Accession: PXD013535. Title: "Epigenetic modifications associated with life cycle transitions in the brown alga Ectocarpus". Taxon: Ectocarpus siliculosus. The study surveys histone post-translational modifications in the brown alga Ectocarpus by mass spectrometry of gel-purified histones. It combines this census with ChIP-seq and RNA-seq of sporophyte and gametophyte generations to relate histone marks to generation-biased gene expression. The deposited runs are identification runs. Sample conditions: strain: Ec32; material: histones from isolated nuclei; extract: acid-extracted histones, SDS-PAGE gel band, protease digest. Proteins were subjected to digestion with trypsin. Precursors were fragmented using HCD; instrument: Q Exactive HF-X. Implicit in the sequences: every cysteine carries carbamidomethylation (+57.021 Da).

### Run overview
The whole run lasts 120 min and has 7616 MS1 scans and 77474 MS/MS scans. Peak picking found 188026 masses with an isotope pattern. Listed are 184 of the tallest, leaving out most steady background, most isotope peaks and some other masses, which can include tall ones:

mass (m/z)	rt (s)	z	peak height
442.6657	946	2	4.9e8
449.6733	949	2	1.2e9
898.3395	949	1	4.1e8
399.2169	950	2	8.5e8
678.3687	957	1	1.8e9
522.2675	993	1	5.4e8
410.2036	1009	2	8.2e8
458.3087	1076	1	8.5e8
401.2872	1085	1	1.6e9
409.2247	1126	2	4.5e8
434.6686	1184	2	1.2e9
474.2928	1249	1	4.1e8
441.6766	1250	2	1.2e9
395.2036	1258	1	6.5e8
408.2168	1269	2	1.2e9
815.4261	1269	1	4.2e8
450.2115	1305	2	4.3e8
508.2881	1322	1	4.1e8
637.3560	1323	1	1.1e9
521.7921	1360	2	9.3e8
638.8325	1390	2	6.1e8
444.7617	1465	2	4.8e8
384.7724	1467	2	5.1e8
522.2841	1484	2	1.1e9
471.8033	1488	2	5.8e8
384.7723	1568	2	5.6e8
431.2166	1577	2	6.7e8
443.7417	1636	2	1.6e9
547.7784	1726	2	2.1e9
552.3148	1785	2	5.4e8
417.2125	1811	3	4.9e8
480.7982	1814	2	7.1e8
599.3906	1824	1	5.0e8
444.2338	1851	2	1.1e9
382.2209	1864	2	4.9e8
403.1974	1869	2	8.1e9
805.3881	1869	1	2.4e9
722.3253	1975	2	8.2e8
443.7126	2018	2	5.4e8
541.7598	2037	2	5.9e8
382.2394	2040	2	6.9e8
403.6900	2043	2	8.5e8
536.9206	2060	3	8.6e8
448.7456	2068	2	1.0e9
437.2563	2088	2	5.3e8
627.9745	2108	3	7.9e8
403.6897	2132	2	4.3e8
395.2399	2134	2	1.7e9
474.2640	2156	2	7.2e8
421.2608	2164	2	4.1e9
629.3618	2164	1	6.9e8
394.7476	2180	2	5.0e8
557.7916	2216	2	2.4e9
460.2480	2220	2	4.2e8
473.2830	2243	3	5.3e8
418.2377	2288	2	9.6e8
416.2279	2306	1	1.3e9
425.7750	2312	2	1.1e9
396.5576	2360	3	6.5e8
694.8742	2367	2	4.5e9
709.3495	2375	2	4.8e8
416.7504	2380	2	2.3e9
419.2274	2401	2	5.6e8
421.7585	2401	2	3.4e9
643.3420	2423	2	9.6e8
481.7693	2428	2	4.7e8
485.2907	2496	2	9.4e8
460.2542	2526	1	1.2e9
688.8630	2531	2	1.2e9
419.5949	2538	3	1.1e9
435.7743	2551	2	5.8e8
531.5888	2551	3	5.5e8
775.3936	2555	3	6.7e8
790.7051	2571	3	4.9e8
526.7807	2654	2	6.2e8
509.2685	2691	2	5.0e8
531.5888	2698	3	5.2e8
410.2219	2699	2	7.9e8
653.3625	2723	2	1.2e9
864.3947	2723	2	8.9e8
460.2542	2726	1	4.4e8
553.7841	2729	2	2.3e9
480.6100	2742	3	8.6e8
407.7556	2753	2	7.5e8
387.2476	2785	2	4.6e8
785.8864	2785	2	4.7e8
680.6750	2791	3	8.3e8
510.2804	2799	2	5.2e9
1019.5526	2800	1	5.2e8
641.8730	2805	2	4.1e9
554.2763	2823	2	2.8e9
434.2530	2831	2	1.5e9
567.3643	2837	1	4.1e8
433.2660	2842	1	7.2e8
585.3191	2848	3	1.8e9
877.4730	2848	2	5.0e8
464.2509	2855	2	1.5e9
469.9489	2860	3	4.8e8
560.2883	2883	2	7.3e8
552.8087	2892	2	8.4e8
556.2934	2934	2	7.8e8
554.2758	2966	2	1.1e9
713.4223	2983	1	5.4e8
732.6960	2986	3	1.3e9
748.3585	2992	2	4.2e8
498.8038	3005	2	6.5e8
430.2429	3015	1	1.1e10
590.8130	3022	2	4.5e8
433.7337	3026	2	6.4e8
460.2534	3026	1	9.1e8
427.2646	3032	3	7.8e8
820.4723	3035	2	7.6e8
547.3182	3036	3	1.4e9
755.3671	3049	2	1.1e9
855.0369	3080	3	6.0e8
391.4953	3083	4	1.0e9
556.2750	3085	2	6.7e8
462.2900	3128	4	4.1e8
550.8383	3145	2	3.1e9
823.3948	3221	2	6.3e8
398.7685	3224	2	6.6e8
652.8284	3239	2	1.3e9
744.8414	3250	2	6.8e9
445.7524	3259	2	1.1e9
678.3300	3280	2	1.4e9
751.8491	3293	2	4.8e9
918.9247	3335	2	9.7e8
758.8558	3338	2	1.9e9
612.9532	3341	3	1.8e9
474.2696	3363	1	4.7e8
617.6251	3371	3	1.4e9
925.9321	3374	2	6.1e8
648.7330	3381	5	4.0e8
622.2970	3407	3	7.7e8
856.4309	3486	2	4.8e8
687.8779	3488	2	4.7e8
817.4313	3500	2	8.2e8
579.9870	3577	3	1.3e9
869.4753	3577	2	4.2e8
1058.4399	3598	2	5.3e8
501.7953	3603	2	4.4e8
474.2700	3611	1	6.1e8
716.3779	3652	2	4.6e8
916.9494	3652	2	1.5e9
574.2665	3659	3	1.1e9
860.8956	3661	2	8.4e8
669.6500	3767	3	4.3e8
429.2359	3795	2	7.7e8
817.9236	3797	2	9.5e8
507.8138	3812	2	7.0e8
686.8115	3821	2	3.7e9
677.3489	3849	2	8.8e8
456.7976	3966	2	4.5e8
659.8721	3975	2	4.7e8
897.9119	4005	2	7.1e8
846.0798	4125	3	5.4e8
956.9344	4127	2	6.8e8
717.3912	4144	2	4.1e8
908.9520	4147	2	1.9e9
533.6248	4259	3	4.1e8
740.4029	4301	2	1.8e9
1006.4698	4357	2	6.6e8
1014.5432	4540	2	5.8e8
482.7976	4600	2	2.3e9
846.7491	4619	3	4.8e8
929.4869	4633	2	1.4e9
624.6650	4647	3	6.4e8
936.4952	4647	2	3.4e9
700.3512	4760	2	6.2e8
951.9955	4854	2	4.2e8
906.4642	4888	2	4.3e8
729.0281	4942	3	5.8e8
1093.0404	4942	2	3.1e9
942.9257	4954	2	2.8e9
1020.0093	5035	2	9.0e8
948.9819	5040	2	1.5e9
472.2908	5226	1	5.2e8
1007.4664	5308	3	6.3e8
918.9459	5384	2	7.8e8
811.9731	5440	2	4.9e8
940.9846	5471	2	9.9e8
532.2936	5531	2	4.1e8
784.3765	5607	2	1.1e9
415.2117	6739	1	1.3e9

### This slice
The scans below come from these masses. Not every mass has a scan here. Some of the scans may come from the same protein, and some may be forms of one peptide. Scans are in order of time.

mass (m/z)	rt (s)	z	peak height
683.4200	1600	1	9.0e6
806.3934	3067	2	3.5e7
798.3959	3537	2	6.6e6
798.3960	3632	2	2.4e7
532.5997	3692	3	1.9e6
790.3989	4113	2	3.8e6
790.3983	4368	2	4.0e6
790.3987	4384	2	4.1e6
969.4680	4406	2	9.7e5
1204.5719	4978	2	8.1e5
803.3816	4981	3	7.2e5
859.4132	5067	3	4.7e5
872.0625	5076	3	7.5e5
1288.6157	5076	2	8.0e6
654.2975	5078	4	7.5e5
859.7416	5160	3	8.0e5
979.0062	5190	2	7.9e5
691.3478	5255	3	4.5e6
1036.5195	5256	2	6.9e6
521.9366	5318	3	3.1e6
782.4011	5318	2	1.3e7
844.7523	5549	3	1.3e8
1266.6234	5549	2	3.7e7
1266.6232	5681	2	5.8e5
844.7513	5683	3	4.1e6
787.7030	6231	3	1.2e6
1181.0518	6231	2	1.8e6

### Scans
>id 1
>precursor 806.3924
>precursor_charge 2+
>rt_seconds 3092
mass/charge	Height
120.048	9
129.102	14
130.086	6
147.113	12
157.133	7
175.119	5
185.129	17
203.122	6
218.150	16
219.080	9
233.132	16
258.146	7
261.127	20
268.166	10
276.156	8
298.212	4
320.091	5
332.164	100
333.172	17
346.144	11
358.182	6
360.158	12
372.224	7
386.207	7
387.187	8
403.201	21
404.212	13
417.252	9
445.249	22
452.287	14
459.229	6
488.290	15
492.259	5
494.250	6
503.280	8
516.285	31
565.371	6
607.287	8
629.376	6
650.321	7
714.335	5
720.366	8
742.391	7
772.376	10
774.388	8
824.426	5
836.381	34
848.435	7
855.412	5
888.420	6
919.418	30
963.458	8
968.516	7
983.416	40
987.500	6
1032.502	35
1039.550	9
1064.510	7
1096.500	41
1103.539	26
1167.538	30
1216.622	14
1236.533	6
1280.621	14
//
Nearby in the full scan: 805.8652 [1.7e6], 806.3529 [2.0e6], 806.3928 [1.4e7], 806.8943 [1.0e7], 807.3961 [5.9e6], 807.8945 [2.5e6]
Putative IDs:
1. LAM[+15.9949]LAIM[+31.9898]GEMVQEK (confidence 45%)
2. LAM[+15.9949]LAIMGEM[+31.9898]VQEK (confidence 45%)
From: Light harvesting complex protein (LHCP29, D7FPU8)
Assigned peaks (top candidate): 129.102 (y1-18); 130.086 (y1-17); 147.113 (y1); 157.133 (a2); 185.129 (b2); 219.080 (int(AM[+15.9949])); 233.132 (int(M[+15.9949]L-28)); 258.146 (y2-18); 261.127 (int(M[+15.9949]L)); 268.166 (b3-64); 276.156 (y2); 298.212 (int(LAI)); 332.164 (b3); 360.158 (int(EMV)); 386.207 (y3-18); 387.187 (y3-17); 403.201 (int(AM[+15.9949]LA)); 404.212 (y3); 417.252 (a4); 445.249 (b4); 452.287 (b5-64); 488.290 (a5); 503.280 (y4); 516.285 (b5); 565.371 (b6-64); 714.335 (y12^2+); 774.388 (b7-18); 983.416 (y8); 1096.500 (y9); 1167.538 (y10); 1280.621 (y11)

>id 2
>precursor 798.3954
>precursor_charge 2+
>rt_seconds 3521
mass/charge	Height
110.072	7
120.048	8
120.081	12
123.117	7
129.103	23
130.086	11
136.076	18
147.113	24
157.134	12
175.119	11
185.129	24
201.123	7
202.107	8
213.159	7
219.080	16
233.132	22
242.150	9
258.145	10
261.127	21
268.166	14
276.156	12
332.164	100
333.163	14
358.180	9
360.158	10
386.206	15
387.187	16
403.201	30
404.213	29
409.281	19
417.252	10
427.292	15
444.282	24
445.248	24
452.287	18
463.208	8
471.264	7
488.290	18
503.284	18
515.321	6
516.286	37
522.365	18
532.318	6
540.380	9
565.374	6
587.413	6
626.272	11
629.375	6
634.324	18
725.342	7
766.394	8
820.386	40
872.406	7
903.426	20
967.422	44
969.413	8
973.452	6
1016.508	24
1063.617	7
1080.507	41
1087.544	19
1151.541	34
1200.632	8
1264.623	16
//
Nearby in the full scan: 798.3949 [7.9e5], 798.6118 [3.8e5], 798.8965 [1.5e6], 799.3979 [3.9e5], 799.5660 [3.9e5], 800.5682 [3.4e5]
Putative IDs:
1. LAM[+15.9949]LAIM[+15.9949]GEMVQEK (confidence 99%)
From: Light harvesting complex protein (LHCP29, D7FPU8)
Assigned peaks: 129.103 (y1-18); 130.086 (y1-17); 147.113 (y1); 157.134 (a2); 185.129 (b2); 219.080 (int(AM[+15.9949])); 233.132 (int(M[+15.9949]L-28)); 258.145 (y2-18); 261.127 (int(M[+15.9949]L)); 268.166 (b3-64); 276.156 (y2); 332.164 (b3); 360.158 (int(EMV)); 386.206 (y3-18); 387.187 (y3-17); 403.201 (int(AM[+15.9949]LA)); 404.213 (y3); 417.252 (a4); 445.248 (b4); 452.287 (b5-64); 488.290 (a5); 503.284 (y4); 516.286 (b5); 565.374 (b6-64); 629.375 (b6); 634.324 (y5); 766.394 (p-64^2+); 820.386 (y7); 903.426 (y8-64); 967.422 (y8); 1016.508 (y9-64); 1080.507 (y9); 1087.544 (y10-64); 1151.541 (y10); 1200.632 (y11-64); 1264.623 (y11)

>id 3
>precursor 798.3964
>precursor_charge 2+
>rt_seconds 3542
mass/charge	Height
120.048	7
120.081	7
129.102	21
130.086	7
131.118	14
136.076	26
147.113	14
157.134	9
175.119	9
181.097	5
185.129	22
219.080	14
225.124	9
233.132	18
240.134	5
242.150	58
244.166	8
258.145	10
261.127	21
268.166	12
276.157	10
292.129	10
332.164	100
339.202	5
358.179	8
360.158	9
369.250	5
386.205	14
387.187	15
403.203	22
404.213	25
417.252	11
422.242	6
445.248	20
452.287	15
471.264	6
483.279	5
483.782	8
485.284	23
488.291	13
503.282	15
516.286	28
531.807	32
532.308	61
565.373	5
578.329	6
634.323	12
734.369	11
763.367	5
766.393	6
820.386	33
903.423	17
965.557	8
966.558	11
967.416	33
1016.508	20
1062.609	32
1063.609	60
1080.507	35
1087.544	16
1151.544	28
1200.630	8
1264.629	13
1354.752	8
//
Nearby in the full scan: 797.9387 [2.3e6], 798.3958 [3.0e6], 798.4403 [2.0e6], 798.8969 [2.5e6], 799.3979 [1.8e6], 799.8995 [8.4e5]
The same precursor as scan 2 and at about the same time. The peaks in common include scan 2's y3, y4, y5, y7, y8, y9, y10 and y11.
Putative IDs:
1. LAM[+15.9949]LAIM[+15.9949]GEMVQEK (confidence 99%)
From: Light harvesting complex protein (LHCP29, D7FPU8)
Assigned peaks: 129.102 (y1-18); 130.086 (y1-17); 147.113 (y1); 157.134 (a2); 185.129 (b2); 258.145 (y2-18); 268.166 (b3-64); 276.157 (y2); 332.164 (b3); 360.158 (int(EMV)); 386.205 (y3-18); 387.187 (y3-17); 403.203 (int(AM[+15.9949]LA)); 404.213 (y3); 417.252 (a4); 445.248 (b4); 452.287 (b5-64); 488.291 (a5); 503.282 (y4); 516.286 (b5); 565.373 (b6-64); 634.323 (y5); 763.367 (y6); 766.393 (p-64^2+); 820.386 (y7); 903.423 (y8-64); 967.416 (y8); 1016.508 (y9-64); 1080.507 (y9); 1087.544 (y10-64); 1151.544 (y10); 1200.630 (y11-64); 1264.629 (y11)

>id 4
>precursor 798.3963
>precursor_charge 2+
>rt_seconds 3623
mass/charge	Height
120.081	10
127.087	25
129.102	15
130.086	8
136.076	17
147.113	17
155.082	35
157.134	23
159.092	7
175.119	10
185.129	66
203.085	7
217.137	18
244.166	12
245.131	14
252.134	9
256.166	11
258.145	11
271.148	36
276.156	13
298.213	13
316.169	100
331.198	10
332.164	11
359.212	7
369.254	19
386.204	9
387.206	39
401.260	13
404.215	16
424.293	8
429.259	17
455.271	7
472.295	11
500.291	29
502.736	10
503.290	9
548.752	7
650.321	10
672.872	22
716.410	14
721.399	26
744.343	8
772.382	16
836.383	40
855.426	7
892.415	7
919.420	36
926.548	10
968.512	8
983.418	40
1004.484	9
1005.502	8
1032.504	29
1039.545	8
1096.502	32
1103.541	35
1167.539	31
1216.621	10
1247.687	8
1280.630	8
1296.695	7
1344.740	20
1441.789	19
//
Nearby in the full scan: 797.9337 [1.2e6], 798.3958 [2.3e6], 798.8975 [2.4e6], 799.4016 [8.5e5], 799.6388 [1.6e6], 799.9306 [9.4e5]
Same precursor as scan 3. A modification may sit on another residue here, which would move the fragments between the two sites. The peaks in common include scan 3's b2, y1, y2 and y3.
Putative IDs:
1. LAMLAIM[+15.9949]GEM[+15.9949]VQEK (confidence 99%)
From: Light harvesting complex protein (LHCP29, D7FPU8)
Assigned peaks: 129.102 (y1-18); 130.086 (y1-17); 147.113 (y1); 157.134 (a2); 185.129 (b2); 203.085 (int(AM)); 217.137 (int(ML-28)); 245.131 (int(ML)); 258.145 (y2-18); 276.156 (y2); 298.213 (int(LAI)); 316.169 (b3); 332.164 (int(AIM[+15.9949])); 386.204 (y3-18); 387.206 (int(AMLA)); 404.215 (y3); 472.295 (a5); 500.291 (b5); 548.752 (y9^2+); 650.321 (y5); 772.382 (y7-64); 836.383 (y7); 919.420 (y8-64); 983.418 (y8); 1032.504 (y9-64); 1096.502 (y9); 1103.541 (y10-64); 1167.539 (y10); 1216.621 (y11-64); 1280.630 (y11)

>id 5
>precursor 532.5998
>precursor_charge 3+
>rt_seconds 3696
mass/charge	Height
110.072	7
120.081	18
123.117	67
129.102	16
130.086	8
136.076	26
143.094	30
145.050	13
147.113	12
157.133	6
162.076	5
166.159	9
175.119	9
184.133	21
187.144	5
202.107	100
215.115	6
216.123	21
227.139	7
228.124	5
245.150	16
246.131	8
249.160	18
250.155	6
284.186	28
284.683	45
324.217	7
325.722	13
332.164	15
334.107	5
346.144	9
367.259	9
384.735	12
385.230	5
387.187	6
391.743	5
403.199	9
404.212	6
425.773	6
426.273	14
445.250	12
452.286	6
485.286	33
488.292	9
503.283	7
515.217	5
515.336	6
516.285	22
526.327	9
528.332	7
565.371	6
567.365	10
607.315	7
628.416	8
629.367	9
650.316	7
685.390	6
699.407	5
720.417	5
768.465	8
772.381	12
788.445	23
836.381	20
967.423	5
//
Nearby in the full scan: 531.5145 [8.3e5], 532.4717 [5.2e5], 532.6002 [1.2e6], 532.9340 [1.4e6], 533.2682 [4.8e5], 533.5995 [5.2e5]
Same neutral mass as scan 4, at another charge. A modification may sit on another residue here, which would move the fragments between the two sites. Recurring here: scan 4's y1, y3, y5 and y7.
Putative IDs:
1. LAM[+15.9949]LAIMGEM[+15.9949]VQEK (confidence 99%)
From: Light harvesting complex protein (LHCP29, D7FPU8)
Assigned peaks: 129.102 (y1-18); 130.086 (y1-17); 147.113 (y1); 157.133 (a2); 332.164 (b3); 387.187 (y3-17); 404.212 (y3); 445.250 (b4); 452.286 (b5-64); 488.292 (a5); 503.283 (y4); 516.285 (b5); 565.371 (b6-64); 629.367 (b6); 650.316 (y5); 772.381 (y7-64); 836.381 (y7); 967.423 (y8)

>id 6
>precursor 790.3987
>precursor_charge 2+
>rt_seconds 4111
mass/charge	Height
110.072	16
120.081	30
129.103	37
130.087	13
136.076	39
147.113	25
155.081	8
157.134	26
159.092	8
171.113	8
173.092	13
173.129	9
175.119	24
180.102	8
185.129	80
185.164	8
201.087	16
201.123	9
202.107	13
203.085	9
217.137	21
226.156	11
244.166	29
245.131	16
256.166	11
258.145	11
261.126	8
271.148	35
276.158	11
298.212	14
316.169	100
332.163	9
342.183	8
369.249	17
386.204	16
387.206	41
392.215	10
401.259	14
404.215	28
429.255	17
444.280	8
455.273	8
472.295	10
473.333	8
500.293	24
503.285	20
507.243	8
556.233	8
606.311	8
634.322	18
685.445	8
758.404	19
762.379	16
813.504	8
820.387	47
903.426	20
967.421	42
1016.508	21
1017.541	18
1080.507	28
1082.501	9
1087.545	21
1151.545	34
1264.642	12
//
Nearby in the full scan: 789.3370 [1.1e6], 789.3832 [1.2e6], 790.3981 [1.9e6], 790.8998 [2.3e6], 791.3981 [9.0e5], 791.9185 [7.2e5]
Against scan 2, the neutral mass is about 15.99 Da lighter. The peaks in common include that scan's y3, y4, y5, y7, y8, y9, y10 and y11. Moved by the same mass: scan 2's b3 to 316.169, b4 to 429.255, b5 to 500.293.
Putative IDs:
1. LAMLAIM[+15.9949]GEMVQEK (confidence 99%)
From: Light harvesting complex protein (LHCP29, D7FPU8)
Assigned peaks: 129.103 (y1-18); 130.087 (y1-17); 147.113 (y1); 157.134 (a2); 185.129 (b2); 203.085 (int(AM)); 217.137 (int(ML-28)); 245.131 (int(ML)); 258.145 (y2-18); 261.126 (int(IM[+15.9949])); 276.158 (y2); 298.212 (int(LAI)); 316.169 (b3); 332.163 (int(AIM[+15.9949])); 386.204 (y3-18); 387.206 (int(AMLA)); 401.259 (a4); 404.215 (y3); 429.255 (b4); 472.295 (a5); 500.293 (b5); 503.285 (y4); 634.322 (y5); 758.404 (p-64^2+); 820.387 (y7); 903.426 (y8-64); 967.421 (y8); 1016.508 (y9-64); 1080.507 (y9); 1087.545 (y10-64); 1151.545 (y10); 1264.642 (y11)

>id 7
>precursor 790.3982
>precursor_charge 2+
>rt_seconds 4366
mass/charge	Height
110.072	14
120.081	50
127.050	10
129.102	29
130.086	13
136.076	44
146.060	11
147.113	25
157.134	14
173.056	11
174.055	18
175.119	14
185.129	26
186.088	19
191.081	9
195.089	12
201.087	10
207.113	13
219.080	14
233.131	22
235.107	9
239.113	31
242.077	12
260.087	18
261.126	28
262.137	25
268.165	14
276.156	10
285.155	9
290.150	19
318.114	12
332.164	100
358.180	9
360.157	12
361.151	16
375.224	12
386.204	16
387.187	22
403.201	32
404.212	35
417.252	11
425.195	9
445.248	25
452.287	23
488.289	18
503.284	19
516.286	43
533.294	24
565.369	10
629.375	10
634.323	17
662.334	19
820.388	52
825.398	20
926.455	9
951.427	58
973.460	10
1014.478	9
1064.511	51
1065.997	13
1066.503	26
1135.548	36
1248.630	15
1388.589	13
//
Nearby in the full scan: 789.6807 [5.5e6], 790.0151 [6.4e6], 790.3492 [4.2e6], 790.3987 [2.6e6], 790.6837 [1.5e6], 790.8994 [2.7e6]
Same precursor as scan 6, but 4 min later. A modification may sit on another residue here, which would move the fragments between the two sites. Recurring here: that scan's b2, y1, y2, y3, y4, y5 and y7.
Putative IDs:
1. LAM[+15.9949]LAIMGEMVQEK (confidence 99%)
From: Light harvesting complex protein (LHCP29, D7FPU8)
Assigned peaks: 129.102 (y1-18); 130.086 (y1-17); 147.113 (y1); 157.134 (a2); 185.129 (b2); 219.080 (int(AM[+15.9949])); 233.131 (int(M[+15.9949]L-28)); 261.126 (int(M[+15.9949]L)); 268.165 (b3-64); 276.156 (y2); 318.114 (int(MGE)); 332.164 (b3); 360.157 (int(EMV)); 386.204 (y3-18); 387.187 (y3-17); 403.201 (int(AM[+15.9949]LA)); 404.212 (y3); 417.252 (a4); 445.248 (b4); 452.287 (b5-64); 488.289 (a5); 503.284 (y4); 516.286 (b5); 565.369 (b6-64); 629.375 (b6); 634.323 (y5); 820.388 (y7); 951.427 (y8); 1064.511 (y9); 1135.548 (y10); 1248.630 (y11)

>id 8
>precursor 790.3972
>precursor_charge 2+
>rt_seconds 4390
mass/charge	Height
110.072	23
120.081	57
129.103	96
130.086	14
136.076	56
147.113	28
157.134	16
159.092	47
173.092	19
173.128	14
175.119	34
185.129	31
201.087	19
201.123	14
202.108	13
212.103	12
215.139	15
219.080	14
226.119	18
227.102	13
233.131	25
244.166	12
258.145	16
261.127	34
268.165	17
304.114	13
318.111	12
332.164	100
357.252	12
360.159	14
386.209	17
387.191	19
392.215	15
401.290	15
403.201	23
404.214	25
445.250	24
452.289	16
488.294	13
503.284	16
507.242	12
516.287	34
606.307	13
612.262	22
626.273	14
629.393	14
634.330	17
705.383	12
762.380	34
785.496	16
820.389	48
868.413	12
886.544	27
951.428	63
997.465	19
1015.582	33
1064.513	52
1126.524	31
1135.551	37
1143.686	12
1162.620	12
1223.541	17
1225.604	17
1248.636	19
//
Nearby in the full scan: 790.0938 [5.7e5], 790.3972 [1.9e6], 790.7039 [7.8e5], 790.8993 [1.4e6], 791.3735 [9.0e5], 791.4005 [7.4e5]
Same precursor as scan 7 and at about the same time. Shared peaks include that scan's y3, y4, y5, y7, y8, y9, y10 and y11.
Putative IDs:
1. LAM[+15.9949]LAIMGEMVQEK (confidence 99%)
From: Light harvesting complex protein (LHCP29, D7FPU8)
Assigned peaks: 129.103 (y1-18); 130.086 (y1-17); 147.113 (y1); 157.134 (a2); 185.129 (b2); 258.145 (y2-18); 268.165 (b3-64); 318.111 (int(MGE)); 332.164 (b3); 360.159 (int(EMV)); 386.209 (y3-18); 387.191 (y3-17); 403.201 (int(AM[+15.9949]LA)); 404.214 (y3); 445.250 (b4); 452.289 (b5-64); 488.294 (a5); 503.284 (y4); 516.287 (b5); 634.330 (y5); 820.389 (y7); 951.428 (y8); 1064.513 (y9); 1135.551 (y10); 1248.636 (y11)

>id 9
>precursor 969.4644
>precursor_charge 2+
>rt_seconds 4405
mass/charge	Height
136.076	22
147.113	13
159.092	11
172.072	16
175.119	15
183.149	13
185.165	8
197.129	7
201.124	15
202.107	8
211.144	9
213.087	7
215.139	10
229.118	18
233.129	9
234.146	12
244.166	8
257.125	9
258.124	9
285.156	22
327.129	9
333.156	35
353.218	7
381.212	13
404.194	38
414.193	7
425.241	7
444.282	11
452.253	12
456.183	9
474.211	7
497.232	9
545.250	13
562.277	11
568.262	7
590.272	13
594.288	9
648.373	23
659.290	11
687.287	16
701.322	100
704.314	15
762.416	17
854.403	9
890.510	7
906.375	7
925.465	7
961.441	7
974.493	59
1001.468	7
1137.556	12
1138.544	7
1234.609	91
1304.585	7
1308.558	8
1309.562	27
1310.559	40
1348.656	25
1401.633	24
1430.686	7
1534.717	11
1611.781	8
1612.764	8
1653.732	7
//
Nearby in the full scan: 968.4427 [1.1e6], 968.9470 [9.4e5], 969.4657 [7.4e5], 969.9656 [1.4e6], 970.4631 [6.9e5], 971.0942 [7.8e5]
Putative IDs:
1. FGQAWNPYPDNPVAFSK (confidence 99%)
From: Light harvesting complex protein (LHCP29, D7FPU8)
Assigned peaks: 136.076 (immonium Y); 147.113 (y1); 159.092 (immonium W); 197.129 (int(PV)); 213.087 (int(PD)); 234.146 (y2); 257.125 (int(GQA)); 258.124 (int(AW)); 327.129 (int(PDN)); 333.156 (b3); 381.212 (y3); 404.194 (b4); 452.253 (y4); 562.277 (a5); 590.272 (b5); 594.288 (int(PDNPVA)); 648.373 (y6); 687.287 (b6-17); 704.314 (b6); 762.416 (y7); 974.493 (y9); 1137.556 (y10); 1234.609 (y11); 1348.656 (y12); 1534.717 (y13)

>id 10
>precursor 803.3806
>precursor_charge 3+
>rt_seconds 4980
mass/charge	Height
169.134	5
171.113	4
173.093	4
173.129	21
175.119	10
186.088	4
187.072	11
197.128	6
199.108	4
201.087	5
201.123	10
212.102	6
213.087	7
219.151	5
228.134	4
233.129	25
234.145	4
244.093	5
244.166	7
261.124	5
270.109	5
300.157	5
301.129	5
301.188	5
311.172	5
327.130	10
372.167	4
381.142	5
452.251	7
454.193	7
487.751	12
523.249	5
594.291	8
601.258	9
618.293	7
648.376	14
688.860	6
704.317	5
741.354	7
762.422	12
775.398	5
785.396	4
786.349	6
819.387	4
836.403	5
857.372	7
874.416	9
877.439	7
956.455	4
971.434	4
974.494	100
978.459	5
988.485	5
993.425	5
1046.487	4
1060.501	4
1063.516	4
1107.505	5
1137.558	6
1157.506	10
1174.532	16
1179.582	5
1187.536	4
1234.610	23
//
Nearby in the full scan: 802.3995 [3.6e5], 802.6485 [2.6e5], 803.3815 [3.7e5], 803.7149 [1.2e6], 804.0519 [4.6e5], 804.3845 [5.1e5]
Against scan 9, the neutral mass is about 470.21 Da heavier. Recurring here: that scan's y2, y4, y6, y7, y9, y10 and y11. Shifted by that mass: that scan's b4 to 874.416 (b9 here), b5 to 1060.501 (b10 here), b6 to 1174.532 (b11 here).
Putative IDs:
1. GELGNFGQAWNPYPDNPVAFSK (confidence 99%)
From: Light harvesting complex protein (LHCP29, D7FPU8)
Assigned peaks: 169.134 (int(PV-28)); 171.113 (int(LG)); 186.088 (int(GQ)); 187.072 (b2); 197.128 (int(PV)); 212.102 (int(NP)); 213.087 (int(PD)); 233.129 (int(PY-28)); 234.145 (y2); 261.124 (int(PY)); 300.157 (b3); 301.129 (int(WN)); 311.172 (int(NPV)); 327.130 (int(PDN)); 372.167 (int(AWN)); 452.251 (y4); 454.193 (b5-17); 487.751 (y9^2+); 523.249 (int(PDNPV)); 594.291 (int(PDNPVA)); 601.258 (b6-17); 618.293 (b6); 648.376 (y6); 762.422 (y7); 786.349 (b8-17); 857.372 (b9-17); 874.416 (b9); 877.439 (y8); 974.494 (y9); 1046.487 (y19-17^2+); 1060.501 (b10); 1137.558 (y10); 1157.506 (b11-17); 1174.532 (b11); 1234.610 (y11)

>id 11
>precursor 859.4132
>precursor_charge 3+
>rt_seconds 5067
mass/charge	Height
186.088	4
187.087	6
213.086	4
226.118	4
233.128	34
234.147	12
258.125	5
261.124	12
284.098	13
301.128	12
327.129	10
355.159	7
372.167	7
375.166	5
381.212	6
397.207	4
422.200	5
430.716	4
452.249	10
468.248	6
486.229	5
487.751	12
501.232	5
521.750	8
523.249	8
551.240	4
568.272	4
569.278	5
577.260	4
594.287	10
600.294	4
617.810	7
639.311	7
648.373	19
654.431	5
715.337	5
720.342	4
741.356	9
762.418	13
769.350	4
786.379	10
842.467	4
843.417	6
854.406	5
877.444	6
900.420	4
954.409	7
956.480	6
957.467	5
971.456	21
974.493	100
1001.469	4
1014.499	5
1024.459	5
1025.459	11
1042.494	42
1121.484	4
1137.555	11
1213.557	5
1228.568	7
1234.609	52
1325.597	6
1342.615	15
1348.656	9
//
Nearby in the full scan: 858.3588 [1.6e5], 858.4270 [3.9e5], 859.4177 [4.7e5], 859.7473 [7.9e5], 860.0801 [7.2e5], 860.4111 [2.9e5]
Against scan 10, this peptide measures about 168.10 Da heavier. The peaks in common include scan 10's y4, y6, y7, y8, y9, y9^2+, y10 and y11. Moved by the same mass: that scan's b2 to 355.159 (b4 here), b3 to 468.248 (b5 here), b6 to 786.379 (b8 here), b9 to 1042.494 (b11 here), b11 to 1342.615 (b13 here).
Putative IDs:
1. APGELGNFGQAWNPYPDNPVAFSK (confidence 98%)
From: Light harvesting complex protein (LHCP29, D7FPU8)
Assigned peaks: 186.088 (int(GQ)); 213.086 (int(PD)); 226.118 (b3); 233.128 (int(PY-28)); 234.147 (y2); 258.125 (int(AW)); 261.124 (int(PY)); 301.128 (int(WN)); 327.129 (int(PDN)); 355.159 (b4); 372.167 (int(AWN)); 375.166 (int(NPY)); 381.212 (y3); 397.207 (int(PGEL)); 430.716 (y8-17^2+); 452.249 (y4); 468.248 (b5); 487.751 (y9^2+); 523.249 (int(PDNPV)); 568.272 (int(PGELGN)); 569.278 (y10^2+); 594.287 (int(PDNPVA)); 617.810 (y11^2+); 639.311 (b7); 648.373 (y6); 762.418 (y7); 769.350 (b8-17); 786.379 (b8); 877.444 (y8); 956.480 (y9-18); 957.467 (y9-17); 971.456 (b10); 974.493 (y9); 1014.499 (a11); 1025.459 (b11-17); 1042.494 (b11); 1137.555 (y10); 1228.568 (b12); 1234.609 (y11); 1325.597 (b13-17); 1342.615 (b13); 1348.656 (y12)

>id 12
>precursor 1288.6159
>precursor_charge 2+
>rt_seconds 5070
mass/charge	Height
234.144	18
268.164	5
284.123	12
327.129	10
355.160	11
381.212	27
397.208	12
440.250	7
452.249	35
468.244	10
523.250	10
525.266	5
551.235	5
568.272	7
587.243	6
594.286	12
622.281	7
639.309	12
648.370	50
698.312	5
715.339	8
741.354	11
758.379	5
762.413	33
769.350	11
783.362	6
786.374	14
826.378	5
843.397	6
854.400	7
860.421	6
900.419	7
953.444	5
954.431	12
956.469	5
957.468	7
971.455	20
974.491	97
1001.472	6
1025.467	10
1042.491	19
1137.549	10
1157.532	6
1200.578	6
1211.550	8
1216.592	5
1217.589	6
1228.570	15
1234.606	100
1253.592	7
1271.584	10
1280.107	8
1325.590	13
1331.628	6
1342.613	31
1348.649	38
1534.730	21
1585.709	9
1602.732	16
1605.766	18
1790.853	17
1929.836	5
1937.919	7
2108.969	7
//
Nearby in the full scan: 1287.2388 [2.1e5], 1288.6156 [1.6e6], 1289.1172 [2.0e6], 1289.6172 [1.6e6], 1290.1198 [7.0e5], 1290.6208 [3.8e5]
Same neutral mass as scan 11, in a different charge state and at about the same time. The peaks in common include scan 11's y3, y4, y6, y7, y9, y10, y11 and y12.
Putative IDs:
1. APGELGNFGQAWNPYPDNPVAFSK (confidence 98%)
From: Light harvesting complex protein (LHCP29, D7FPU8)
Assigned peaks: 234.144 (y2); 268.164 (int(PVA)); 284.123 (int(PGE)); 327.129 (int(PDN)); 355.160 (b4); 381.212 (y3); 397.208 (int(PGEL)); 440.250 (a5); 452.249 (y4); 468.244 (b5); 523.250 (int(PDNPV)); 525.266 (b6); 568.272 (int(PGELGN)); 587.243 (int(PYPDN)); 594.286 (int(PDNPVA)); 622.281 (b7-17); 639.309 (b7); 648.370 (y6); 758.379 (a8); 762.413 (y7); 769.350 (b8-17); 786.374 (b8); 826.378 (b9-17); 843.397 (b9); 953.444 (b10-18); 954.431 (b10-17); 957.468 (y9-17); 971.455 (b10); 974.491 (y9); 1025.467 (b11-17); 1042.491 (b11); 1137.549 (y10); 1200.578 (a12); 1211.550 (b12-17); 1216.592 (y11-18); 1217.589 (y11-17); 1228.570 (b12); 1234.606 (y11); 1280.107 (p-17^2+); 1325.590 (b13-17); 1331.628 (y12-17); 1342.613 (b13); 1348.649 (y12); 1534.730 (y13); 1585.709 (b15-17); 1602.732 (b15); 1605.766 (y14); 1790.853 (y16); 1937.919 (y17); 2108.969 (y19)

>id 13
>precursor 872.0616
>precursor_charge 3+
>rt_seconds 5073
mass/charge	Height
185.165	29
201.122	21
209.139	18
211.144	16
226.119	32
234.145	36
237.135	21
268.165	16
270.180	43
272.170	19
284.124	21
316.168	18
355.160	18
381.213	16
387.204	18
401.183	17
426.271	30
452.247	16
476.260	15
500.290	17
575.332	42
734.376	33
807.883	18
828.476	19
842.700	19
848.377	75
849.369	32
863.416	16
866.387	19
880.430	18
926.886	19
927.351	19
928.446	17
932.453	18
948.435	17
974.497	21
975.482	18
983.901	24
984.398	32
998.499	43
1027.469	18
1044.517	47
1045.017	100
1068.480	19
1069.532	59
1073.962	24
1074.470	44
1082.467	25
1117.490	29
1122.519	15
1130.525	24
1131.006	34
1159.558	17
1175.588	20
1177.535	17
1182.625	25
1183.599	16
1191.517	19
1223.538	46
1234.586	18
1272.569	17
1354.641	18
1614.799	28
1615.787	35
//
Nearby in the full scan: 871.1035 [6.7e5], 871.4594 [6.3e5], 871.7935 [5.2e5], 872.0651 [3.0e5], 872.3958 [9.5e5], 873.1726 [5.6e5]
Putative IDs:
1. APGELGNFGQAWNPYPDNPVAFSK with a calcium ion in place of two protons (+37.947 Da); the site is not settled (confidence 40%)
From: Light harvesting complex protein (LHCP29, D7FPU8), if the peptide is right
Assigned peaks: 226.119 (b3); 234.145 (y2); 355.160 (b4); 381.213 (y3); 452.247 (y4); 848.377 (y23^3+); 866.387 (p-17^3+); 1073.962 (y19^2+); 1074.470 (y19^2+ isotope); 1130.525 (y20^2+); 1223.538 (y22^2+); 1272.569 (y11)

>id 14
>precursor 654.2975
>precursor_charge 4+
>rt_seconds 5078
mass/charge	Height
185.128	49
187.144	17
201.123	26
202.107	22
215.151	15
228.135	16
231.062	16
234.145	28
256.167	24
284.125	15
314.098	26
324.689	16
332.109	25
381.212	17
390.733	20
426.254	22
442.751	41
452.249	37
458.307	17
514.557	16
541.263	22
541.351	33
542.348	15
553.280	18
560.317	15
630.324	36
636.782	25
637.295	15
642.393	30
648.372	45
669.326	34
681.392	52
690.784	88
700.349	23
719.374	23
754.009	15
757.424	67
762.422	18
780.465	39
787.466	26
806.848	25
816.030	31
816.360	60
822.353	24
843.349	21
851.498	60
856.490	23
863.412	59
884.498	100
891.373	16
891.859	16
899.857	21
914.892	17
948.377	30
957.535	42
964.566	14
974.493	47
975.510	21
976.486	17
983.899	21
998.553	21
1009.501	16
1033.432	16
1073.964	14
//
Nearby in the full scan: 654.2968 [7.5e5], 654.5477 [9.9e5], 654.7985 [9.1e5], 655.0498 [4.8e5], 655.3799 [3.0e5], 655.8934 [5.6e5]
Putative IDs:
1. APGELGNFGQAWNPYPDNPVAFSK, carrying a calcium ion in place of two protons (+37.947 Da) at an undetermined site (confidence 40%)
From: Light harvesting complex protein (LHCP29, D7FPU8), if the peptide is right
Assigned peaks: 234.145 (y2); 324.689 (y6^2+); 381.212 (y3); 452.249 (y4); 636.782 (y11^2+); 648.372 (y6); 762.422 (y7); 822.353 (y14^2+); 914.892 (y16^2+); 1073.964 (y19^2+)

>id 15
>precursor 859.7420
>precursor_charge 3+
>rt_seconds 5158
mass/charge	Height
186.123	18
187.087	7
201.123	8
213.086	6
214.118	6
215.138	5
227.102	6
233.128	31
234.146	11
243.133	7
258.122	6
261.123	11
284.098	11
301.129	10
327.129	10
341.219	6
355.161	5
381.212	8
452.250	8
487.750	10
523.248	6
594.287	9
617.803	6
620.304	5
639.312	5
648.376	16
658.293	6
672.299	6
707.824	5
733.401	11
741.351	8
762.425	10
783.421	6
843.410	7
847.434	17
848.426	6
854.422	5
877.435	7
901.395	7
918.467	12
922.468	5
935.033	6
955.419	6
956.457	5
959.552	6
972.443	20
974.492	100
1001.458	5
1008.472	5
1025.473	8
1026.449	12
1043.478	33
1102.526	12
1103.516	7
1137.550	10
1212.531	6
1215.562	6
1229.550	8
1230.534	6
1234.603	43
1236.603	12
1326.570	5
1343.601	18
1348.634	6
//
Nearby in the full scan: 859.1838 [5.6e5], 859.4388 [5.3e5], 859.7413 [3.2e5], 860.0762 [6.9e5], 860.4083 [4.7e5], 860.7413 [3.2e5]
Compared with scan 11, the neutral mass is about 0.99 Da heavier. Shared peaks include that scan's y7, y8, y9, y9^2+, y10, y11, y11^2+ and y12. Shifted by that mass: that scan's b10 to 972.443, b11 to 1043.478, b12 to 1229.550, b13 to 1343.601.
Putative IDs:
1. APGELGNFGQ[+0.9840]AWNPYPDNPVAFSK (confidence 75%)
2. APGELGN[+0.9840]FGQAWNPYPDNPVAFSK (confidence 15%)
From: Light harvesting complex protein (LHCP29, D7FPU8)
Assigned peaks (top candidate): 213.086 (int(PD)); 215.138 (int(EL-28)); 233.128 (int(PY-28)); 234.146 (y2); 243.133 (int(EL)); 258.122 (int(AW)); 261.123 (int(PY)); 301.129 (int(WN)); 327.129 (int(PDN)); 355.161 (b4); 381.212 (y3); 452.250 (y4); 487.750 (y9^2+); 523.248 (int(PDNPV)); 594.287 (int(PDNPVA)); 617.803 (y11^2+); 639.312 (b7); 648.376 (y6); 762.425 (y7); 843.410 (b9); 877.435 (y8); 955.419 (b10-17); 972.443 (b10); 974.492 (y9); 1025.473 (b11-18); 1026.449 (b11-17); 1043.478 (b11); 1103.516 (y20-17^2+); 1137.550 (y10); 1212.531 (b12-17); 1229.550 (b12); 1234.603 (y11); 1326.570 (b13-17); 1343.601 (b13); 1348.634 (y12)

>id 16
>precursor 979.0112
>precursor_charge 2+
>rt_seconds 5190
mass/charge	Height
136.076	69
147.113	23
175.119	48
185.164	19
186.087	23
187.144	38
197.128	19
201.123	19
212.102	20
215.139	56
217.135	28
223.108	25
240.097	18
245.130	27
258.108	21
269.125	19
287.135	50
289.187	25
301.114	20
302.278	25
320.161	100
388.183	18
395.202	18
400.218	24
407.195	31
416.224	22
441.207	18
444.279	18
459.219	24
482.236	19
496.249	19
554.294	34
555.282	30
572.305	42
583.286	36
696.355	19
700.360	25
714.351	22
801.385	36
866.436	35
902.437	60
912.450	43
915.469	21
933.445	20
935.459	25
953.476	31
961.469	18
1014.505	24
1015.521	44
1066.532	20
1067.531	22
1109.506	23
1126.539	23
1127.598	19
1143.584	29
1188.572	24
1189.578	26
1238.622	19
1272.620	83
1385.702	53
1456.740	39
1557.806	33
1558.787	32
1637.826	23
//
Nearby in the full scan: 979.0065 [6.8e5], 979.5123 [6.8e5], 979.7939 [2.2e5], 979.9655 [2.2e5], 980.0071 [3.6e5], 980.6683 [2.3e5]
Putative IDs:
1. LTGQTAIEQLTSGHLSPFG (confidence 90%)
From: Light harvesting complex protein (LHCP29, D7FPU8)
Assigned peaks: 186.087 (int(GQ)); 187.144 (a2); 197.128 (b2-18); 201.123 (int(LS)); 215.139 (b2); 217.135 (int(PF-28)); 223.108 (y2); 240.097 (int(EQ-18)); 245.130 (int(PF)); 258.108 (int(EQ)); 269.125 (int(TGQ-18)); 287.135 (int(TGQ)); 320.161 (y3); 388.183 (int(TGQT)); 395.202 (int(SGHL)); 400.218 (b4); 407.195 (y4); 554.294 (b6-18); 555.282 (b6-17); 572.305 (b6); 696.355 (y7-18); 714.351 (y7); 801.385 (y8); 902.437 (y9); 1015.521 (y10); 1126.539 (y11-17); 1143.584 (y11); 1272.620 (y12); 1385.702 (y13); 1456.740 (y14); 1557.806 (y15)

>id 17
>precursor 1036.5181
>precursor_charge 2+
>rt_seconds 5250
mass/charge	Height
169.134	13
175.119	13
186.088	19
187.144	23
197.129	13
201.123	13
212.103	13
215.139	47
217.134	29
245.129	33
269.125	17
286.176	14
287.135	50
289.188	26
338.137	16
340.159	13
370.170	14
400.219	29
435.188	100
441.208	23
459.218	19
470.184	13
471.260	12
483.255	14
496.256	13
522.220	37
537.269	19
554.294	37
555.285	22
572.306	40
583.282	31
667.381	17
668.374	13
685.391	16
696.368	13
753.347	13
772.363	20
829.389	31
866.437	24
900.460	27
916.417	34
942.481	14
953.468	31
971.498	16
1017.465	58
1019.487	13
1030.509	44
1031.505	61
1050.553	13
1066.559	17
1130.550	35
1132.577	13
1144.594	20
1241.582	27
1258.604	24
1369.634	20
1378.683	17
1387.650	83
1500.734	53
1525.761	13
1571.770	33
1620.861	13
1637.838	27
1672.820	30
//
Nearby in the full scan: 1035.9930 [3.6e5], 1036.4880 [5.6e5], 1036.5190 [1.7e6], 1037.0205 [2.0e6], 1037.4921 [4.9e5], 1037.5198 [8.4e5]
Compared with scan 16, this peptide measures about 115.01 Da heavier. Shared peaks include that scan's b2, b4 and b6. Moved by the same mass: scan 16's y4 to 522.220 (y5 here), y8 to 916.417 (y9 here), y9 to 1017.465 (y10 here), y10 to 1130.550 (y11 here), y11 to 1258.604 (y12 here).
Putative IDs:
1. LTGQTAIEQLTSGHLSPFGD (confidence 99%)
From: Light harvesting complex protein (LHCP29, D7FPU8)
Assigned peaks: 186.088 (int(GQ)); 187.144 (a2); 197.129 (b2-18); 201.123 (int(LS)); 215.139 (b2); 217.134 (int(PF-28)); 245.129 (int(PF)); 269.125 (int(TGQ-18)); 286.176 (int(TAI)); 287.135 (int(TGQ)); 338.137 (y3); 400.219 (b4); 435.188 (y4); 483.255 (b5-18); 522.220 (y5); 554.294 (b6-18); 572.306 (b6); 667.381 (b7-18); 685.391 (b7); 772.363 (y7); 829.389 (y8); 916.417 (y9); 942.481 (b9); 1017.465 (y10); 1130.550 (y11); 1241.582 (y12-17); 1258.604 (y12); 1369.634 (y13-18); 1387.650 (y13); 1500.734 (y14); 1571.770 (y15); 1637.838 (b16); 1672.820 (y16)

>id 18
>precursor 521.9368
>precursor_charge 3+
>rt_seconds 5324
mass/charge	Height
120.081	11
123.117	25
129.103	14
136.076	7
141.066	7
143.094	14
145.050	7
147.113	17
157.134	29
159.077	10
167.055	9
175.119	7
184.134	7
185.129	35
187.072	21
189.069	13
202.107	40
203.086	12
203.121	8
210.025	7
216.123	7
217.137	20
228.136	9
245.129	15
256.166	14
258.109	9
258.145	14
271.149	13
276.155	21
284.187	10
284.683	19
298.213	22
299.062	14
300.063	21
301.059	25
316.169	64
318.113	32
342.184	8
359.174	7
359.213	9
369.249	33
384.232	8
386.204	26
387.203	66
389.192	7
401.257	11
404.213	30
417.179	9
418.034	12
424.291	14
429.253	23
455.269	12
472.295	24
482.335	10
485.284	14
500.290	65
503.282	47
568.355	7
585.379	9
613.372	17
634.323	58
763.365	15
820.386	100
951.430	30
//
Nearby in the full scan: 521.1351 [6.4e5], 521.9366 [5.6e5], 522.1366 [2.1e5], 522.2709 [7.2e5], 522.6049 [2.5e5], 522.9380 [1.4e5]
Against scan 8, the neutral mass is about 15.99 Da lighter. Recurring here: that scan's b2, y1, y3, y4, y5, y7 and y8. Shifted by that mass: scan 8's b3 to 316.169, b4 to 429.253, b5 to 500.290.
Putative IDs:
1. LAMLAIMGEMVQEK (confidence 99%)
From: Light harvesting complex protein (LHCP29, D7FPU8)
Assigned peaks: 129.103 (y1-18); 147.113 (y1); 157.134 (a2); 159.077 (int(GE-28)); 185.129 (b2); 187.072 (int(GE)); 189.069 (int(MG)); 203.086 (int(AM)); 228.136 (int(VQ)); 258.109 (int(QE)); 258.145 (y2-18); 276.155 (y2); 298.213 (int(LAI)); 316.169 (b3); 318.113 (int(MGE)); 359.174 (int(MVQ)); 386.204 (y3-18); 387.203 (int(AMLA)); 401.257 (a4); 404.213 (y3); 417.179 (int(GEMV)); 429.253 (b4); 472.295 (a5); 500.290 (b5); 503.282 (y4); 585.379 (a6); 613.372 (b6); 634.323 (y5); 763.365 (y6); 820.386 (y7); 951.430 (y8)

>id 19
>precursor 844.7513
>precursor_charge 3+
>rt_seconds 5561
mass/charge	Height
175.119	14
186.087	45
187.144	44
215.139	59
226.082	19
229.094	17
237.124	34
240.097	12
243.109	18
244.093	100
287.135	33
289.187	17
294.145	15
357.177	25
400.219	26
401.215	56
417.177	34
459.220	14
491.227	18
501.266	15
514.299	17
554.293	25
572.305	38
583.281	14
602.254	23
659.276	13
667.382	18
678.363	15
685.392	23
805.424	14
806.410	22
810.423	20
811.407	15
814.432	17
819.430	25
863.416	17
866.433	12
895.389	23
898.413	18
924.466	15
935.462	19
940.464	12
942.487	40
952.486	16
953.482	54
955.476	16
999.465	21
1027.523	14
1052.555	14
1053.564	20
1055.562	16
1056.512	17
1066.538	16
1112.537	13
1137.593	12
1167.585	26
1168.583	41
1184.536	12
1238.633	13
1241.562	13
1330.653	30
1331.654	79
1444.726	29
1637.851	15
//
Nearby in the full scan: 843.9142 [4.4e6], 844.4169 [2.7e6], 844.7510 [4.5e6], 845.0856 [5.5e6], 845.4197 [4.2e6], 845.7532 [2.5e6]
Against scan 17, the neutral mass is about 460.21 Da heavier. Shared peaks include that scan's b2, b4, b6, b7, b9 and b16. Shifted by that mass: scan 17's y4 to 895.389 (y9 here).
Putative IDs:
1. LTGQTAIEQLTSGHLSPFGDGQGAF (confidence 99%)
From: Light harvesting complex protein (LHCP29, D7FPU8)
Assigned peaks: 187.144 (a2); 215.139 (b2); 237.124 (y2); 243.109 (int(GQG)); 287.135 (int(TGQ)); 294.145 (y3); 400.219 (b4); 417.177 (int(PFGD)); 501.266 (b5); 554.293 (b6-18); 572.305 (b6); 602.254 (int(PFGDGQ)); 667.382 (b7-18); 685.392 (b7); 810.423 (b16-18^2+); 814.432 (b8); 819.430 (b16^2+); 895.389 (y9); 942.487 (b9); 1027.523 (b20^2+); 1637.851 (b16)

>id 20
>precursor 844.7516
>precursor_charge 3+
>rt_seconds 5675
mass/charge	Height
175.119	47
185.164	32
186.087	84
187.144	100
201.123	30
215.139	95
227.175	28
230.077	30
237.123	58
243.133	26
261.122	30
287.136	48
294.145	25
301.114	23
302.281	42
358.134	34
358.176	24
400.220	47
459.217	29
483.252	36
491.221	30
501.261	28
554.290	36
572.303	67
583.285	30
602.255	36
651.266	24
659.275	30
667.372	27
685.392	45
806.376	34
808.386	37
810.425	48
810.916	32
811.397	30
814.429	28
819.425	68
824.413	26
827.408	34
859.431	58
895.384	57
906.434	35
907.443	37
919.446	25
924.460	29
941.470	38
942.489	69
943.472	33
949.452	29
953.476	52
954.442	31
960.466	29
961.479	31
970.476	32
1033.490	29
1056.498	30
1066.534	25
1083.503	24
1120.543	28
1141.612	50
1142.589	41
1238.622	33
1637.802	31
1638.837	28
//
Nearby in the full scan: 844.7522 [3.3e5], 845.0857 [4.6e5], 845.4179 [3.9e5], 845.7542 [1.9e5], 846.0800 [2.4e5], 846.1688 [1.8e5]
Same precursor as scan 19, but 2 min later. Recurring here: scan 19's b6, b7, b8, b9, b16^2+, y2, y3 and y9.
Putative IDs:
1. LTGQTAIEQLTSGHLSPFGDGQGAF (confidence 90%)
From: Light harvesting complex protein (LHCP29, D7FPU8)
Assigned peaks: 186.087 (int(GQ)); 187.144 (a2); 201.123 (int(LS)); 215.139 (b2); 230.077 (int(GDG)); 237.123 (y2); 243.133 (int(IE)); 287.136 (int(TGQ)); 294.145 (y3); 301.114 (int(DGQ)); 358.134 (int(GDGQ)); 400.220 (b4); 483.252 (b5-18); 501.261 (b5); 554.290 (b6-18); 572.303 (b6); 602.255 (int(PFGDGQ)); 651.266 (y7); 667.372 (b7-18); 685.392 (b7); 810.425 (b16-18^2+); 810.916 (b16-17^2+); 814.429 (b8); 819.425 (b16^2+); 859.431 (b17-17^2+); 895.384 (y9); 942.489 (b9); 961.479 (b19-17^2+)

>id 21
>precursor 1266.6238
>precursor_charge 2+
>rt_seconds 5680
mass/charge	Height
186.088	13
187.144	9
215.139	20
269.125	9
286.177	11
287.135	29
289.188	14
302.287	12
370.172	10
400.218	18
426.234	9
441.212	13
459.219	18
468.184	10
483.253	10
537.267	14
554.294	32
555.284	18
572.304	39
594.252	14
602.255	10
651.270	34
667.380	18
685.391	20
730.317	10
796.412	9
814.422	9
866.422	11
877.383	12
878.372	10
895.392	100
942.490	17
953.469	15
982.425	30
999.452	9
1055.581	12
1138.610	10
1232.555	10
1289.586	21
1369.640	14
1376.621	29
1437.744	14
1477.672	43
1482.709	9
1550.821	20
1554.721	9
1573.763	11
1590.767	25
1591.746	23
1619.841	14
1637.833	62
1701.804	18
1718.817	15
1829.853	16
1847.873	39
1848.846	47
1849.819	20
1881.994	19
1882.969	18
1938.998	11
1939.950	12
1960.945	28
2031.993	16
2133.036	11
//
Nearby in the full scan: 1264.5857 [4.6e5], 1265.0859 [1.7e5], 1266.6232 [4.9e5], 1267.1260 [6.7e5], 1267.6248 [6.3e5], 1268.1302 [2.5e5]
Same neutral mass as scan 20, at another charge and at about the same time. Shared peaks include scan 20's b2, b4, b6, b7, b8, b9, y7 and y9.
Putative IDs:
1. LTGQTAIEQLTSGHLSPFGDGQGAF (confidence 99%)
From: Light harvesting complex protein (LHCP29, D7FPU8)
Assigned peaks: 186.088 (int(GQ)); 187.144 (a2); 215.139 (b2); 269.125 (int(TGQ-18)); 286.177 (int(TAI)); 287.135 (int(TGQ)); 400.218 (b4); 483.253 (b5-18); 554.294 (b6-18); 555.284 (b6-17); 572.304 (b6); 594.252 (y6); 602.255 (int(PFGDGQ)); 651.270 (y7); 667.380 (b7-18); 685.391 (b7); 796.412 (b8-18); 814.422 (b8); 877.383 (y9-18); 878.372 (y9-17); 895.392 (y9); 942.490 (b9); 982.425 (y10); 1055.581 (b10); 1138.610 (b11-18); 1232.555 (y12); 1289.586 (y13); 1376.621 (y14); 1437.744 (b14); 1477.672 (y15); 1550.821 (b15); 1590.767 (y16); 1619.841 (b16-18); 1637.833 (b16); 1701.804 (y17-17); 1718.817 (y17); 1829.853 (y18-18); 1847.873 (y18); 1881.994 (b18); 1938.998 (b19); 1960.945 (y19); 2031.993 (y20); 2133.036 (y21)

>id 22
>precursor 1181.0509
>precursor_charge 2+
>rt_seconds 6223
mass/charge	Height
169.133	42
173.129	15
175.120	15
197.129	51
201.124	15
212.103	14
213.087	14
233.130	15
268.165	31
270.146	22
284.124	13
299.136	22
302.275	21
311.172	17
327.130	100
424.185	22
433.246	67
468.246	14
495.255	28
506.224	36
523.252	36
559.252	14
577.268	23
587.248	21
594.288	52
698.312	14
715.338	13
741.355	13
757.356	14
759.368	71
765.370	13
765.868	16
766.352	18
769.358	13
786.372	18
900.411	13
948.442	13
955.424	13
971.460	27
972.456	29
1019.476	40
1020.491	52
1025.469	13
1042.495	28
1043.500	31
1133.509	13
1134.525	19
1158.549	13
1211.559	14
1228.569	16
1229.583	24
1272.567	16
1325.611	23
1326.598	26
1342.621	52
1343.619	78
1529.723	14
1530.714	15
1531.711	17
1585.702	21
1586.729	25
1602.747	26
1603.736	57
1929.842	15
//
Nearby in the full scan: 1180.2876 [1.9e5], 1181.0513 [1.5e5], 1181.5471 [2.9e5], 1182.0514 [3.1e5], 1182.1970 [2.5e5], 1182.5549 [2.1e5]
Compared with scan 12, this peptide measures about 215.13 Da lighter. Recurring here: that scan's b5, b8, b10, b11, b12, b13 and b15. Shifted by that mass: that scan's y6 to 433.246 (y4 here), y9 to 759.368 (y7 here), y11 to 1019.476 (y9 here).
Putative IDs:
1. APGELGNFGQAWNPYPDNPVAF (confidence 90%)
From: Light harvesting complex protein (LHCP29, D7FPU8)
Assigned peaks: 268.165 (int(PVA)); 284.124 (int(PGE)); 311.172 (int(NPV)); 327.130 (int(PDN)); 424.185 (int(PDNP)); 433.246 (y4); 468.246 (b5); 523.252 (int(PDNPV)); 587.248 (int(PYPDN)); 594.288 (int(PDNPVA)); 741.355 (y7-18); 759.368 (y7); 769.358 (b8-17); 786.372 (b8); 971.460 (b10); 972.456 (b10 isotope); 1019.476 (y9); 1025.469 (b11-17); 1042.495 (b11); 1043.500 (b11 isotope); 1211.559 (b12-17); 1228.569 (b12); 1229.583 (b12 isotope); 1342.621 (b13); 1343.619 (b13 isotope); 1585.702 (b15-17); 1602.747 (b15)

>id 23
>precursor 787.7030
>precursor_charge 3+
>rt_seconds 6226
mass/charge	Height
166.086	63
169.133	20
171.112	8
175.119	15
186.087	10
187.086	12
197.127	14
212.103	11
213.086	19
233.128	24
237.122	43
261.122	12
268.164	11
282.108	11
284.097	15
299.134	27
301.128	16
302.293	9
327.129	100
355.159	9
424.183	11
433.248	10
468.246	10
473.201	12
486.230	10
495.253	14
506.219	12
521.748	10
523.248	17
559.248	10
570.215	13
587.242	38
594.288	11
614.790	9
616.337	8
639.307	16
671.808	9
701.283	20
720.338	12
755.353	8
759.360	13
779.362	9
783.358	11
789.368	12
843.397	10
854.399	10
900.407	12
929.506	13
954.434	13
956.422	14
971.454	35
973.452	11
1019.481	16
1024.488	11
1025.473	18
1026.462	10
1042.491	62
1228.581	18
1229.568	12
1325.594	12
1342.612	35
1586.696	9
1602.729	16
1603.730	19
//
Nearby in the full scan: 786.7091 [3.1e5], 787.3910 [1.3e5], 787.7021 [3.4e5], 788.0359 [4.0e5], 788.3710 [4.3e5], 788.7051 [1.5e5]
The same neutral mass as scan 22, at another charge and at about the same time. Recurring here: scan 22's b5, b10, b11, b12, b13, b15, y7 and y9.
Putative IDs:
1. APGELGNFGQAWNPYPDNPVAF (confidence 99%)
From: Light harvesting complex protein (LHCP29, D7FPU8)
Assigned peaks: 166.086 (y1); 237.122 (y2); 268.164 (int(PVA)); 327.129 (int(PDN)); 355.159 (b4); 424.183 (int(PDNP)); 468.246 (b5); 473.201 (int(PYPD)); 523.248 (int(PDNPV)); 587.242 (int(PYPDN)); 594.288 (int(PDNPVA)); 639.307 (b7); 759.360 (y7); 843.397 (b9); 954.434 (b10-17); 971.454 (b10); 1019.481 (y9); 1024.488 (b11-18); 1025.473 (b11-17); 1042.491 (b11); 1228.581 (b12); 1325.594 (b13-17); 1342.612 (b13); 1602.729 (b15); 1603.730 (b15 isotope)

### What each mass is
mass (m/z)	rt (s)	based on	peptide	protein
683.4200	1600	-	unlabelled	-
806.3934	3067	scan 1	LAM[+15.9949]LAIM[+31.9898]GEMVQEK (site uncertain)	LHCP29
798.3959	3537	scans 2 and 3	LAM[+15.9949]LAIM[+15.9949]GEMVQEK	LHCP29
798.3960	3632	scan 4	LAMLAIM[+15.9949]GEM[+15.9949]VQEK	LHCP29
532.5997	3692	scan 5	LAM[+15.9949]LAIMGEM[+15.9949]VQEK	LHCP29
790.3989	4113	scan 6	LAMLAIM[+15.9949]GEMVQEK	LHCP29
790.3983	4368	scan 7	LAM[+15.9949]LAIMGEMVQEK	LHCP29
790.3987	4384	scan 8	LAM[+15.9949]LAIMGEMVQEK	LHCP29
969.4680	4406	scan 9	FGQAWNPYPDNPVAFSK	LHCP29
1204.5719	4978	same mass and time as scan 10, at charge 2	GELGNFGQAWNPYPDNPVAFSK	LHCP29
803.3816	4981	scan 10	GELGNFGQAWNPYPDNPVAFSK	LHCP29
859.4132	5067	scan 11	APGELGNFGQAWNPYPDNPVAFSK	LHCP29
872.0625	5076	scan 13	APGELGNFGQAWNPYPDNPVAFSK with a calcium ion in place of two protons (+37.947 Da); the site is not settled (only a guess)	LHCP29, if the peptide is right
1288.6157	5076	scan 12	APGELGNFGQAWNPYPDNPVAFSK	LHCP29
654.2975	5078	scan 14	APGELGNFGQAWNPYPDNPVAFSK plus a calcium ion in place of two protons (+37.947 Da), site not determined (only a guess)	LHCP29, if the peptide is right
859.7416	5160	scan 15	APGELGNFGQ[+0.9840]AWNPYPDNPVAFSK (site uncertain)	LHCP29
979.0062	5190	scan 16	LTGQTAIEQLTSGHLSPFG	LHCP29
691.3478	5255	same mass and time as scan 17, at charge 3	LTGQTAIEQLTSGHLSPFGD	LHCP29
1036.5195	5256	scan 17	LTGQTAIEQLTSGHLSPFGD	LHCP29
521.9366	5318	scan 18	LAMLAIMGEMVQEK	LHCP29
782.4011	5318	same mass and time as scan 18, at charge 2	LAMLAIMGEMVQEK	LHCP29
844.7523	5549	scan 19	LTGQTAIEQLTSGHLSPFGDGQGAF	LHCP29
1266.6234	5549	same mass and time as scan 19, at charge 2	LTGQTAIEQLTSGHLSPFGDGQGAF	LHCP29
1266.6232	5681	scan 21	LTGQTAIEQLTSGHLSPFGDGQGAF	LHCP29
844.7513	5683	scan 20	LTGQTAIEQLTSGHLSPFGDGQGAF	LHCP29
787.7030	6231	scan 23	APGELGNFGQAWNPYPDNPVAF	LHCP29
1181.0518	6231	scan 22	APGELGNFGQAWNPYPDNPVAF	LHCP29

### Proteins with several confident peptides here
- Scans 1, 2, 3, 4, 5, 6, 7, 8, 9, 10, 11, 12, 15, 16, 17, 18, 19, 20, 21, 22 and 23: 8 peptides of Light harvesting complex protein (LHCP29, D7FPU8). These scans cover residues 144-167 and 178-216 of its 216 residues. Scans 13 and 14 may belong here too.